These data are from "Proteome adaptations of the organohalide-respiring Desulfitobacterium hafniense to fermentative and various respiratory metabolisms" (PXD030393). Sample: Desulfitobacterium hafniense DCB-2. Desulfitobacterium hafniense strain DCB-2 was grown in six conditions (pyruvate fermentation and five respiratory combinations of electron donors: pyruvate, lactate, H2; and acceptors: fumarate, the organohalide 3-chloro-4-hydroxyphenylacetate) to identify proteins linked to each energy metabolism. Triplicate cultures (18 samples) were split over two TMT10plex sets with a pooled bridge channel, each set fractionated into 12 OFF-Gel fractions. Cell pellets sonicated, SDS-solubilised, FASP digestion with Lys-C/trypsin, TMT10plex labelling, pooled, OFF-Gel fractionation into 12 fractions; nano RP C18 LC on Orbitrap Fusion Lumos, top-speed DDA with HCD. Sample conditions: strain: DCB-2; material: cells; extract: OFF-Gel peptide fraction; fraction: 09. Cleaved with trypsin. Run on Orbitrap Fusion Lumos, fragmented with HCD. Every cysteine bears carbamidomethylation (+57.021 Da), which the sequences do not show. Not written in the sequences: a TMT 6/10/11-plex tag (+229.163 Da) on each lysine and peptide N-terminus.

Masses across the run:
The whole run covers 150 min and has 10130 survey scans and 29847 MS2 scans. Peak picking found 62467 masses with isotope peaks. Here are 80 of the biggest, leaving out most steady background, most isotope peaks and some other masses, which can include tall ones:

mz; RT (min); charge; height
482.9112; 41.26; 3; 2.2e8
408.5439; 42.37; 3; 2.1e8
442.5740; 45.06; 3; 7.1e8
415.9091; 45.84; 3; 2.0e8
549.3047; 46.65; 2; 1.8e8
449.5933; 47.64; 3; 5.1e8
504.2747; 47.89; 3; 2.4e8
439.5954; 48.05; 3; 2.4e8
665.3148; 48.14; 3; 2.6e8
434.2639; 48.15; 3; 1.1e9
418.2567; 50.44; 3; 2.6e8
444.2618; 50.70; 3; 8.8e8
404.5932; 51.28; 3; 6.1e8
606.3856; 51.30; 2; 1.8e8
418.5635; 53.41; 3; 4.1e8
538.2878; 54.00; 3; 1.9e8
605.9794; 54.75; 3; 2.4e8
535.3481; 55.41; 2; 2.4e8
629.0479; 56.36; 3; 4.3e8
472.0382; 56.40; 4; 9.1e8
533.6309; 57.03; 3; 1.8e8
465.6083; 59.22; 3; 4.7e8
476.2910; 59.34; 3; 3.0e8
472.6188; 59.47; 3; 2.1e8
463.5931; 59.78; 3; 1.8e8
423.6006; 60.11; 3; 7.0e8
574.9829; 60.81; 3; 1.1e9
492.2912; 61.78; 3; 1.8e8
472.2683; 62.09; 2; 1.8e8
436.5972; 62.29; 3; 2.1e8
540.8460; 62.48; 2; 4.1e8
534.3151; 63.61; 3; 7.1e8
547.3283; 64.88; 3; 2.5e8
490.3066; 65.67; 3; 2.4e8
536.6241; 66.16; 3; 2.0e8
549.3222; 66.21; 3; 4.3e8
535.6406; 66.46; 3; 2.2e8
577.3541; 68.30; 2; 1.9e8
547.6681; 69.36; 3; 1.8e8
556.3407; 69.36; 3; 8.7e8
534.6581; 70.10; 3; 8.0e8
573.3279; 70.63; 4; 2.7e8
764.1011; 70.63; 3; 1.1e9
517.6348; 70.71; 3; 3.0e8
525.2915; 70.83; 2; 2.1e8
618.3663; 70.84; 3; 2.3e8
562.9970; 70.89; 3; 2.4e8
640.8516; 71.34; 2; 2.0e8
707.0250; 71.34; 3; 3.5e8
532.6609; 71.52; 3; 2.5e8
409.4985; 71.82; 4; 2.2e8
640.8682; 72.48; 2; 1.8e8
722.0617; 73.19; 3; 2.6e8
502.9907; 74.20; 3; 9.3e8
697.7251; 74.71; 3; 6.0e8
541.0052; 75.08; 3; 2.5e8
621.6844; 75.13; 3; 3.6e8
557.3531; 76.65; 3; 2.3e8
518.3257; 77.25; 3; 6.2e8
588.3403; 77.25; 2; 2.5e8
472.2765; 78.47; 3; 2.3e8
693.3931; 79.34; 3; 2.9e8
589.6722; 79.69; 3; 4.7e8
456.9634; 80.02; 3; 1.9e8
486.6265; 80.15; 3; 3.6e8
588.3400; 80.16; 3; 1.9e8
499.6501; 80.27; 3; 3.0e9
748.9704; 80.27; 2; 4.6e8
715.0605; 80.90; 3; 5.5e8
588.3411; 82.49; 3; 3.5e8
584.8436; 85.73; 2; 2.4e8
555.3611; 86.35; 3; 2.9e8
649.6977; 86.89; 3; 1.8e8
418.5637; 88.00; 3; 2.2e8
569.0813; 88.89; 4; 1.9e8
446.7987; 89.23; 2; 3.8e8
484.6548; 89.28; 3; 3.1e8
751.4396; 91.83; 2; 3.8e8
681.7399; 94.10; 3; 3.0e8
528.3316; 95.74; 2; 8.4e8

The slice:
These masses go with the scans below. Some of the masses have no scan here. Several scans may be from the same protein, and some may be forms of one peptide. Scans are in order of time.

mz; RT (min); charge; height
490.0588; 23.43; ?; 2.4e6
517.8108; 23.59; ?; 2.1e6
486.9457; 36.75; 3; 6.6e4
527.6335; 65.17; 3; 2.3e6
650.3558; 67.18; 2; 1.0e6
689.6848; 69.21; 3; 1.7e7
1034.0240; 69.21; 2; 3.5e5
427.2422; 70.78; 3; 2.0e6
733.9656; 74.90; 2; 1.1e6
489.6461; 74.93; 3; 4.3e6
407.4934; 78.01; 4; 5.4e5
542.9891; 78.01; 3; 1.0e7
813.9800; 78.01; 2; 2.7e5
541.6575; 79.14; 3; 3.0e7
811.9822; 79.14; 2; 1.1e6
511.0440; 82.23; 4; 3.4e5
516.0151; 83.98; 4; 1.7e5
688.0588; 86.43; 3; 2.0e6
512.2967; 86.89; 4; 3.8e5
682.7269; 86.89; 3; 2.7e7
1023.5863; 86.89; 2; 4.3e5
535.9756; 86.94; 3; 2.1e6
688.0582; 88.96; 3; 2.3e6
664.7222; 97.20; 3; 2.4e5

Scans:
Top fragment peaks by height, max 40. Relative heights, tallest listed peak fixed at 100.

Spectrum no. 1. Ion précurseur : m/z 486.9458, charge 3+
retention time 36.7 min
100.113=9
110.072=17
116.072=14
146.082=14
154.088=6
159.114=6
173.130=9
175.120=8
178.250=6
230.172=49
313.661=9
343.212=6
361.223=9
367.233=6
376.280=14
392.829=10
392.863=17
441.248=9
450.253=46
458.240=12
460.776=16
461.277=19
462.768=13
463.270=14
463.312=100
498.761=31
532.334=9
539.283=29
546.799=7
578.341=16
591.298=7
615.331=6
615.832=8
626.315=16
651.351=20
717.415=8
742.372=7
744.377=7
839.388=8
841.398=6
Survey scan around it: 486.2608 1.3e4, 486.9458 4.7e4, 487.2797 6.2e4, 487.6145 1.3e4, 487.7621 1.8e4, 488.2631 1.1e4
First choice: HGDSVRN(+0.98)SK [0.99]
Ions assigned:
  463.312 y2
  230.172 whole tag
  498.761 b7²⁺
  539.283 b3
  110.072 imm H
  578.341 y3
  460.776 y6²⁺
  626.315 b4
  376.280 y1
  458.240 DSVR internal
  441.248 b6²⁺
  313.661 b4²⁺
  717.415 y4-NH3
  546.799 y8²⁺
  367.233 b1
  343.212 SVR internal

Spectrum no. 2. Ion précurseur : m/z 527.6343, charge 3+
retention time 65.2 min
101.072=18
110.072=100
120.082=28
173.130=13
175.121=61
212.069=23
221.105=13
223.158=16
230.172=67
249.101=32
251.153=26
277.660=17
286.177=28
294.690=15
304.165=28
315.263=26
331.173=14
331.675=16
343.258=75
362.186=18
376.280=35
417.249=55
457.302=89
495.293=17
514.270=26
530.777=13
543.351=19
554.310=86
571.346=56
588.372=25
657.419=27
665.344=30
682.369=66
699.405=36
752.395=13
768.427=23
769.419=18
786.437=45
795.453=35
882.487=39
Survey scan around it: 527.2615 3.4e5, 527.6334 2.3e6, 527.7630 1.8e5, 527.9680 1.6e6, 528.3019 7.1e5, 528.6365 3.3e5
First choice: INNQSLQHLER [0.99]
Ions assigned:
  110.072 imm H
  457.302 b2
  554.310 y4
  343.258 b1
  230.172 whole tag
  682.369 y5
  175.121 y1
  571.346 b3
  417.249 y3
  786.437 b5
  882.487 y7
  699.405 b4
  795.453 y6
  665.344 y5-NH3
  304.165 y2
  251.153 HL internal
  315.263 a1
  768.427 b5-H2O
  543.351 a3
  101.072 imm Q
  769.419 b5-NH3
  277.660 y4²⁺
  223.158 HL-CO internal

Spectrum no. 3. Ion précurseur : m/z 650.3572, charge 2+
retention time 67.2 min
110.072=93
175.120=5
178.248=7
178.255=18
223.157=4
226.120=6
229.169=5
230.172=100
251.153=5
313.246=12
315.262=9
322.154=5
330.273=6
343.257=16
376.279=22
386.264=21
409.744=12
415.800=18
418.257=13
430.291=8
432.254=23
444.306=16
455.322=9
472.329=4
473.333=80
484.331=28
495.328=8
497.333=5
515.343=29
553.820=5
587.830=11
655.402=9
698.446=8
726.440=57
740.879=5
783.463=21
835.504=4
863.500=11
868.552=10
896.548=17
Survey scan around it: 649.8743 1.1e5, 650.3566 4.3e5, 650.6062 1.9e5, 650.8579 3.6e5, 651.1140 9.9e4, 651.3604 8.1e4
First choice: ISPQAGLH(+15.99)TM [0.85] or ISPQAGLHTM(+15.99) [0.15]
Ions assigned (first sequence):
  230.172 whole tag
  110.072 imm H
  726.440 b5
  783.463 b6
  896.548 b7
  343.257 b1
  868.552 a7
  315.262 a1
  655.402 b4
  698.446 a5
  430.291 b2

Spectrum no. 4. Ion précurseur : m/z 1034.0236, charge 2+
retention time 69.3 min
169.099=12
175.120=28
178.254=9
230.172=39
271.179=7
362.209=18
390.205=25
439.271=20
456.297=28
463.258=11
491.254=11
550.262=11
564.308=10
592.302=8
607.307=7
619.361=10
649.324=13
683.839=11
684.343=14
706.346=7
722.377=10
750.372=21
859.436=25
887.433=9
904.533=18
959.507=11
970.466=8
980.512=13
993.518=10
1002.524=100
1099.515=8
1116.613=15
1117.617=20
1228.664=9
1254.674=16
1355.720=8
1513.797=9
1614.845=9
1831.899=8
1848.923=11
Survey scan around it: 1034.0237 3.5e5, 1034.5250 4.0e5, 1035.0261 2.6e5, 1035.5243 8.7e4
First choice: CTTGTHM(+15.99)ELATYPALR [0.99]
Ions assigned:
  230.172 whole tag
  175.120 y1
  456.297 y4
  859.436 a6
  390.205 b1
  750.372 b5
  439.271 y4-NH3
  1117.617 y10-CH4SO 13C
  904.533 y8
  362.209 a1
  1116.613 y10-CH4SO
  649.324 b4
  491.254 b2
  463.258 a2
  722.377 a5
  619.361 y5
  564.308 a3
  887.433 b6
  970.466 b7-CH4SO
  592.302 b3
  1099.515 b8-CH4SO
  271.179 y2-NH3

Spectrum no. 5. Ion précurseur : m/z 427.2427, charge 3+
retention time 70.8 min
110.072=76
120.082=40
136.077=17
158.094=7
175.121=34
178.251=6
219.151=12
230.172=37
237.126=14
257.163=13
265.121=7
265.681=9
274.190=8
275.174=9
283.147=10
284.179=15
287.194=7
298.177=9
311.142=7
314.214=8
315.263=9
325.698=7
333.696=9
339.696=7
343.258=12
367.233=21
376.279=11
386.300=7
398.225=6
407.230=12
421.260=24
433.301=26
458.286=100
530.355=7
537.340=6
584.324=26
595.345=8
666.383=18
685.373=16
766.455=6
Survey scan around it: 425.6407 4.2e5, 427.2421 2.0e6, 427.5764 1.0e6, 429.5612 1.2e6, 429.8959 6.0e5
First choice: IDHTYFVR [0.99]
Ions assigned:
  458.286 b2
  110.072 imm H
  120.082 imm F
  230.172 whole tag
  175.121 y1
  584.324 y4
  421.260 y3
  136.077 imm Y
  685.373 y5
  237.126 TY-CO internal
  257.163 y2-NH3
  343.258 b1
  283.147 YF-CO internal
  315.263 a1
  298.177 b3²⁺
  274.190 y2
  595.345 b3
  265.121 TY internal
  339.696 b4-H2O²⁺
  158.094 y1-NH3
  311.142 YF internal

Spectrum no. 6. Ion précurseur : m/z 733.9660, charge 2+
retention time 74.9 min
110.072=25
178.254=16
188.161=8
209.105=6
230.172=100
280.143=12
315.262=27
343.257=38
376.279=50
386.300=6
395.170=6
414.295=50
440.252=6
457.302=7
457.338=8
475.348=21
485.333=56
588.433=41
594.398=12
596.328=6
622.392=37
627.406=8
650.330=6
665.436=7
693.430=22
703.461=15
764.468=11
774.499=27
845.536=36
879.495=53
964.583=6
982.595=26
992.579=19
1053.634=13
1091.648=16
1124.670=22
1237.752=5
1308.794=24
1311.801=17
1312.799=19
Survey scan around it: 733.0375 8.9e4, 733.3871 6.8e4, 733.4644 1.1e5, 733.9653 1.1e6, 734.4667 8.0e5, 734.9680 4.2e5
First choice: IAAHAADLVK [0.99]
Ions assigned:
  230.172 whole tag
  485.333 b3
  879.495 b7
  376.279 y1
  414.295 b2
  588.433 y3
  343.257 b1
  622.392 b4
  845.536 y6
  315.262 a1
  774.499 y5
  982.595 y7
  110.072 imm H
  1124.670 y9
  693.430 b5
  475.348 y2
  992.579 b8
  1091.648 b9
  703.461 y4
  1053.634 y8
  594.398 a4
  280.143 AAH internal
  764.468 b6
  457.338 a3
  665.436 a5
  209.105 AH internal
  964.583 y7-H2O
  440.252 b7²⁺
  386.300 a2
  395.170 HAAD internal

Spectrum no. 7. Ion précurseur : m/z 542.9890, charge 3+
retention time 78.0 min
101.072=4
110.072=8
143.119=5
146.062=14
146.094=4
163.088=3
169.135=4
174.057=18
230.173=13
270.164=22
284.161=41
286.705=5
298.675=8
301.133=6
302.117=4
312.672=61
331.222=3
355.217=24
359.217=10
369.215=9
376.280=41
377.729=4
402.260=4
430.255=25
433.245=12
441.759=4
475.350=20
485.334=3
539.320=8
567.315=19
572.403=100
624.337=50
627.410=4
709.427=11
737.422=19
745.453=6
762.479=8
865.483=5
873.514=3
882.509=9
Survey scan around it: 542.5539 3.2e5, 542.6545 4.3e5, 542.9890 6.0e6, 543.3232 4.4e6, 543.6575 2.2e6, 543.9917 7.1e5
First choice: EAHGIQW(+3.99)PVK [0.90]
Ions assigned:
  572.403 y3
  312.672 b4²⁺
  624.337 b4
  376.280 y1
  284.161 b3²⁺
  430.255 b2
  475.350 y2
  567.315 b3
  737.422 b5
  230.173 whole tag
  433.245 b6²⁺
  709.427 a5
  359.217 b1
  369.215 b5²⁺
  539.320 a3
  110.072 imm H
  762.479 y4
  745.453 y4-NH3
  865.483 b6
  286.705 y3²⁺
  402.260 a2
  101.072 imm Q
  873.514 y5-NH3
  331.222 a1

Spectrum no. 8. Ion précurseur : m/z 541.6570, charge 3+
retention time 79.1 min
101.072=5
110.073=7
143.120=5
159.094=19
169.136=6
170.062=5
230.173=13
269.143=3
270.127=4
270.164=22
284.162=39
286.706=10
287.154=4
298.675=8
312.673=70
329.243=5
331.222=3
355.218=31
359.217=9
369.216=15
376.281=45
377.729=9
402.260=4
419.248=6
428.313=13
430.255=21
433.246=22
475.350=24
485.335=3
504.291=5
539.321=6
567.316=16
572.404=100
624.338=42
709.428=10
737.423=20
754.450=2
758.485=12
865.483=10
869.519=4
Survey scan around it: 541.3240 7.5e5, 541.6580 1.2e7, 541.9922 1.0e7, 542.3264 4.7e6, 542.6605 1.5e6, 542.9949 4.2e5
Against scan 7, the neutral mass is about 4.00 Da lighter. Shared peaks include that scan's b5, b5²⁺, b6, b6²⁺, y1, y2, y3 and y3²⁺. Moved by the same mass: scan 7's y4 to 758.485.
First choice: EAHGIQWPVK [0.99]
Ions assigned:
  572.404 y3
  312.673 b4²⁺
  376.281 y1
  624.338 b4
  284.162 b3²⁺
  475.350 y2
  433.246 b6²⁺
  430.255 b2
  737.423 b5
  159.094 imm W
  567.316 b3
  369.216 b5²⁺
  230.173 whole tag
  758.485 y4
  709.428 a5
  286.706 y3²⁺
  865.483 b6
  359.217 b1
  110.073 imm H
  539.321 a3
  101.072 imm Q
  402.260 a2
  869.519 y5-NH3
  331.222 a1

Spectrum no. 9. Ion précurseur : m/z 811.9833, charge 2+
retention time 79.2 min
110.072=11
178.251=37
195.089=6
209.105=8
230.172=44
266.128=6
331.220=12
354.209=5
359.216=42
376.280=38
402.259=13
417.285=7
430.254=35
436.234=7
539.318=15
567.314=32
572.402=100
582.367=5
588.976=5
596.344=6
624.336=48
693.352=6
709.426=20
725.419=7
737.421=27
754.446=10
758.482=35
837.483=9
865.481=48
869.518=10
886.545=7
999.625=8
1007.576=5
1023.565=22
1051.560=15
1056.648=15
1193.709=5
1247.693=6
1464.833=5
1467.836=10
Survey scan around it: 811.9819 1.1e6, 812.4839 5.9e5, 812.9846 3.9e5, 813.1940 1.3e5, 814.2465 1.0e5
Same neutral mass as scan 8, at another charge and at about the same time. The peaks in common include that scan's b2, b3, b4, b5, b6, y1, y3 and y4.
First choice: EAHGIQWPVK [0.99]
Ions assigned:
  572.402 y3
  624.336 b4
  865.481 b6
  230.172 whole tag
  359.216 b1
  376.280 y1
  758.482 y4
  430.254 b2
  567.314 b3
  737.421 b5
  1023.565 a7
  709.426 a5
  1051.560 b7
  539.318 a3
  1056.648 y7
  402.259 a2
  331.220 a1
  110.072 imm H
  869.518 y5-NH3
  837.483 a6
  999.625 y6
  209.105 AH internal
  886.545 y5
  436.234 HGIQ internal
  266.128 AHG internal
  596.344 a4
  195.089 HG internal
  1247.693 b9
  1193.709 y8

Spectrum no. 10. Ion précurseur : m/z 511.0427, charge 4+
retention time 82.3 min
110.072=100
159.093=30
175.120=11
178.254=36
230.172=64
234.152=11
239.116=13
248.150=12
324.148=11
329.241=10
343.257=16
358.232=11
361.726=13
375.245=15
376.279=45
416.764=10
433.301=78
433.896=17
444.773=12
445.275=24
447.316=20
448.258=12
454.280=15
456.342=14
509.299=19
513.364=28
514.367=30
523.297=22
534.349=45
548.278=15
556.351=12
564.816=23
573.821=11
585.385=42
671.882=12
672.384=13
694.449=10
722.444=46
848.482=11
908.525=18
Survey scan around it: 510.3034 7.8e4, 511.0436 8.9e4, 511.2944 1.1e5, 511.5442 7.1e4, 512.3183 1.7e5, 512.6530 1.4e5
First choice: ILEHWHTLTM(+15.99)TGK [0.99]
Ions assigned:
  110.072 imm H
  433.301 y2
  230.172 whole tag
  722.444 b4
  376.279 y1
  534.349 y3
  585.385 b3
  159.093 imm W
  564.816 b7-H2O²⁺
  523.297 b6²⁺
  908.525 b5
  343.257 b1
  456.342 b2
  361.726 b4²⁺
  239.116 HT internal
  672.384 b9-H2O²⁺ 13C
  671.882 b9-H2O²⁺
  573.821 b7²⁺
  324.148 HW internal
  694.449 a4

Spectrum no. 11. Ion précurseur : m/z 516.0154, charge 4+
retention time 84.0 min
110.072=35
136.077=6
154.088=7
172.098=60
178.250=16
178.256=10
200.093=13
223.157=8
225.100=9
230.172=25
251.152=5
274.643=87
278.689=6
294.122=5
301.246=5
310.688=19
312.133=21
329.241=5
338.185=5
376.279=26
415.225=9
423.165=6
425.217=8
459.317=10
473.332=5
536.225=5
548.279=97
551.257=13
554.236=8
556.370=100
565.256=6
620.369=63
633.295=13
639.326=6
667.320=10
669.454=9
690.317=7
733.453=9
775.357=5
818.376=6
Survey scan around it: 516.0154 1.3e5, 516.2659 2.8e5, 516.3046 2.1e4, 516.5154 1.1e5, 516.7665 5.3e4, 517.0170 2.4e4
First choice: not identified

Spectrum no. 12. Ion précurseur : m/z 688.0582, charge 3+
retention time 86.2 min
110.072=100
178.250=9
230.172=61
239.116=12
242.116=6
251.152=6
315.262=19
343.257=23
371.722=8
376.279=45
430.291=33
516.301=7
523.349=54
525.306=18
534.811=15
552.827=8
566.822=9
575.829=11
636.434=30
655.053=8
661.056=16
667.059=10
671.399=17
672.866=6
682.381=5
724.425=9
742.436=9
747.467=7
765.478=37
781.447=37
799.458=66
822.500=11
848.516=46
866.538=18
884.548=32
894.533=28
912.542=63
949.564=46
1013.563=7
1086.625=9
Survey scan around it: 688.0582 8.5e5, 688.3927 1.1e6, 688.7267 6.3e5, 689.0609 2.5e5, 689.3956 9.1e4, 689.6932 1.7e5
First choice: ISP(+15.99)QAGLHTM(+15.99)ELFK [0.75]
Ions assigned:
  110.072 imm H
  799.458 b6
  912.542 b7
  230.172 whole tag
  523.349 y2
  949.564 y6-CH4SO
  848.516 y5-CH4SO
  376.279 y1
  781.447 b6-H2O
  765.478 y4
  430.291 b2
  884.548 a7
  636.434 y3
  894.533 b7-H2O
  343.257 b1
  315.262 a1
  525.306 b8²⁺
  671.399 b4
  239.116 HT internal
  575.829 b9²⁺
  742.436 b5
  1086.625 y7-CH4SO
  566.822 b9-H2O²⁺
  724.425 b5-H2O
  1013.563 y6
  747.467 y4-H2O
  516.301 b8-H2O²⁺
  242.116 P(+15.99)Q internal
  251.152 LH internal
  682.381 p-NH3³⁺

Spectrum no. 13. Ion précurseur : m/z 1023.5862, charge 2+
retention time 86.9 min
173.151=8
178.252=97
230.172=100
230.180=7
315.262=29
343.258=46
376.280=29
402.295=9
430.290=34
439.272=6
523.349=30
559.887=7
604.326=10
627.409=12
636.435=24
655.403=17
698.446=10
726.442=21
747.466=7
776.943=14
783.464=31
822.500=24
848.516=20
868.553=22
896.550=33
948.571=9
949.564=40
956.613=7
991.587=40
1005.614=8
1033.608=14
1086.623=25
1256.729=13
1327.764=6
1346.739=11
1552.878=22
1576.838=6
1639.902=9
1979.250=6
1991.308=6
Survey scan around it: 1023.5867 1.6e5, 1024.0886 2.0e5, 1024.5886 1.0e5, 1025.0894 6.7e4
Compared with scan 3, the neutral mass is about 746.46 Da heavier. Shared peaks include scan 3's b1, b2, b4, b5, b6 and b7.
First choice: ISPQAGLHTM(+15.99)ELFK [0.99]
Ions assigned:
  230.172 whole tag
  343.258 b1
  949.564 y6-CH4SO
  991.587 p-CH4SO²⁺
  430.290 b2
  896.550 b7
  783.464 b6
  523.349 y2
  315.262 a1
  376.280 y1
  1086.623 y7-CH4SO
  636.435 y3
  1552.878 y12-CH4SO
  868.553 a7
  726.442 b5
  848.516 y5-CH4SO
  655.403 b4
  1033.608 b8
  1256.729 y9-CH4SO
  627.409 a4
  1346.739 b11-CH4SO
  604.326 PQAGLH internal
  698.446 a5
  402.295 a2
  1005.614 a8
  747.466 y4-H2O
  1327.764 y10-CH4SO

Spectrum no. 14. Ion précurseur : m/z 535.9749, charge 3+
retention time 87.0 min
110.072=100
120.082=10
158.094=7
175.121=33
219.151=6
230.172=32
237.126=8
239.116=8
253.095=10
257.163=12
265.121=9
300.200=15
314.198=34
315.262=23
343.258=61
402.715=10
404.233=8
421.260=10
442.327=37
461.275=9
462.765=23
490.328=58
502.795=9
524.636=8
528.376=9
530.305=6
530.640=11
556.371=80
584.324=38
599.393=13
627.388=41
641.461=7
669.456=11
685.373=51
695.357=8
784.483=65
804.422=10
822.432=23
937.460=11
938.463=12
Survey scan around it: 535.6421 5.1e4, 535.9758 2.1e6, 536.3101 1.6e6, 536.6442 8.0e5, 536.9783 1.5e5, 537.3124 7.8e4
Compared with scan 5, this peptide measures about 326.20 Da heavier. Shared peaks include scan 5's b1, y1, y3, y4 and y5. Shifted by that mass, divided by the ion's charge: scan 5's b2 to 784.483 (b5 here), b3²⁺ to 461.275 (b6²⁺ here).
First choice: IVNIDHTYFVR [0.99]
Ions assigned:
  110.072 imm H
  556.371 b3
  784.483 b5
  343.258 b1
  685.373 y5
  584.324 y4
  442.327 b2
  175.121 y1
  230.172 whole tag
  822.432 y6
  315.262 a1
  938.463 y7 13C
  257.163 y2-NH3
  937.460 y7
  669.456 b4
  421.260 y3
  402.715 y6-H2O²⁺
  253.095 DH internal
  804.422 y6-H2O
  120.082 imm F
  265.121 TY internal
  502.795 b7-H2O²⁺
  461.275 b6²⁺
  528.376 a3
  239.116 HT internal
  404.233 y3-NH3
  237.126 TY-CO internal
  641.461 a4
  158.094 y1-NH3

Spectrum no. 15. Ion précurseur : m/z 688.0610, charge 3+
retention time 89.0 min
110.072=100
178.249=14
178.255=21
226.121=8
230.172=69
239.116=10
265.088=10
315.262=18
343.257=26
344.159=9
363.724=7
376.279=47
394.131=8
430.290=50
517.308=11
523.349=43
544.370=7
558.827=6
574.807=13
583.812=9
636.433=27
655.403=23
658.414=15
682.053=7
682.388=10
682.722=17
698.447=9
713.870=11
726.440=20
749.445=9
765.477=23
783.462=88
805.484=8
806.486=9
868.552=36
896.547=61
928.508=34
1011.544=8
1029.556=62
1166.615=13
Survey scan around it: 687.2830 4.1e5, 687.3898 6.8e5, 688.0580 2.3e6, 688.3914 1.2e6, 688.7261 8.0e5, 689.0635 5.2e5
Relative to scan 13, the neutral mass is about 16.00 Da heavier. Recurring here: scan 13's b2, b4, b5, b6, b7, y1, y2 and y3.
First choice: ISPQAGLHTM(+31.99)ELFK [0.90]
Ions assigned:
  110.072 imm H
  783.462 b6
  230.172 whole tag
  1029.556 y6
  896.547 b7
  430.290 b2
  376.279 y1
  523.349 y2
  868.552 a7
  928.508 y5
  636.433 y3
  343.257 b1
  655.403 b4
  765.477 y4
  726.440 b5
  315.262 a1
  682.722 p-NH3³⁺ 13C
  574.807 y7-H2O²⁺
  1166.615 y7
  517.308 b8²⁺
  713.870 b11²⁺
  239.116 HT internal
  682.388 p-NH3³⁺
  265.088 TM(+31.99) internal
  583.812 y7²⁺
  698.447 a5
  394.131 TM(+31.99)E internal
  226.121 PQ internal
  1011.544 y6-H2O
  682.053 p-H2O³⁺
  558.827 b9-H2O²⁺

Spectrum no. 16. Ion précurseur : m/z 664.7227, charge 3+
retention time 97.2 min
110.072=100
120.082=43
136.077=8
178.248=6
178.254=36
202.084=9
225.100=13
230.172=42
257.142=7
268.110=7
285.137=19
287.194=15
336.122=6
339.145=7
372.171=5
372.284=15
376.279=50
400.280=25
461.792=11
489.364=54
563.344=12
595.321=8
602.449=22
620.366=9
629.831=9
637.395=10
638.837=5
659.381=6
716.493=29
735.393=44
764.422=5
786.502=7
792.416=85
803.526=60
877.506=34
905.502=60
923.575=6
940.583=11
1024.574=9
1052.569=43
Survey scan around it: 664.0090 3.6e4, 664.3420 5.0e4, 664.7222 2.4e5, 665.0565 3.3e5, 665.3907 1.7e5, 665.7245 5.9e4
First choice: GIYGDGIFHSNLLK [0.99]
Ions assigned:
  110.072 imm H
  792.416 b6
  803.526 y5
  905.502 b7
  489.364 y2
  376.279 y1
  735.393 b5
  120.082 imm F
  1052.569 b8
  230.172 whole tag
  877.506 a7
  716.493 y4
  400.280 b2
  602.449 y3
  285.137 FH internal
  372.284 a2
  287.194 b1
  225.100 HS internal
  563.344 b3
  461.792 y6-H2O²⁺
  940.583 y6
  202.084 SN internal
  620.366 b4
  1024.574 a8
  629.831 b10-H2O²⁺
  136.077 imm Y
  595.321 b9²⁺
  786.502 y5-NH3
  339.145 HSN internal
  257.142 FH-CO internal
  336.122 YGD internal
  764.422 a6
  638.837 b10²⁺
  372.171 FHS internal

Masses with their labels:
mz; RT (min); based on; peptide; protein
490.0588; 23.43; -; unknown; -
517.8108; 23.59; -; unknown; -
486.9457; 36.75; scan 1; HGDSVRN(+0.98)SK; KRT1 of Homo sapiens (or a close relative), a contaminant
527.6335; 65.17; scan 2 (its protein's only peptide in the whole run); INNQSLQHLER; Transcriptional regulator, TetR family (B8FPE5) (rests on one peptide)
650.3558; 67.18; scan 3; ISPQAGLH(+15.99)TM (site uncertain); napA
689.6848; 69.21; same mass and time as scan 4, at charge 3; CTTGTHM(+15.99)ELATYPALR; napA
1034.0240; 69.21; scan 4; CTTGTHM(+15.99)ELATYPALR; napA
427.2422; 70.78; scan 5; IDHTYFVR; Extracellular solute-binding protein family 5 (B8G1B3)
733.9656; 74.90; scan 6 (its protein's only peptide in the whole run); IAAHAADLVK; thiC (rests on one peptide)
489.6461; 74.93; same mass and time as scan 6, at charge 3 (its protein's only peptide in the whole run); IAAHAADLVK; thiC (rests on one peptide)
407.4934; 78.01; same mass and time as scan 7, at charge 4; EAHGIQW(+3.99)PVK; napA
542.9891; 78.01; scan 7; EAHGIQW(+3.99)PVK; napA
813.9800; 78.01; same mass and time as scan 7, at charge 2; EAHGIQW(+3.99)PVK; napA
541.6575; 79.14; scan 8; EAHGIQWPVK; napA
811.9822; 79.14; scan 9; EAHGIQWPVK; napA
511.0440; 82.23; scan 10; ILEHWHTLTM(+15.99)TGK; napA
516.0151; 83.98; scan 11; unknown; -
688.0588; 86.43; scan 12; ISP(+15.99)QAGLHTM(+15.99)ELFK (uncertain); napA, if the peptide is right
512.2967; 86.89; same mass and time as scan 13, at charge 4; ISPQAGLHTM(+15.99)ELFK; napA
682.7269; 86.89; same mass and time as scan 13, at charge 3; ISPQAGLHTM(+15.99)ELFK; napA
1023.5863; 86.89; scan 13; ISPQAGLHTM(+15.99)ELFK; napA
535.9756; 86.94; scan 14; IVNIDHTYFVR; Extracellular solute-binding protein family 5 (B8G1B3)
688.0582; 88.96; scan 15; ISPQAGLHTM(+31.99)ELFK; napA
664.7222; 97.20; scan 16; GIYGDGIFHSNLLK; Extracellular solute-binding protein family 5 (B8G1B3)

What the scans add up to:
- Scans 3, 4, 7, 8, 9, 10, 13 and 15: 5 peptides of Nitrate reductase (napA, B8G227). These scans cover residues 430-443, 565-590 and 651-663 of its 758 residues. Scan 12 may belong here too.
- Scans 5, 14 and 16: 3 peptides of Extracellular solute-binding protein family 5 (Dhaf_1271, B8G1B3). These scans cover residues 62-75 and 493-503 of its 533 residues.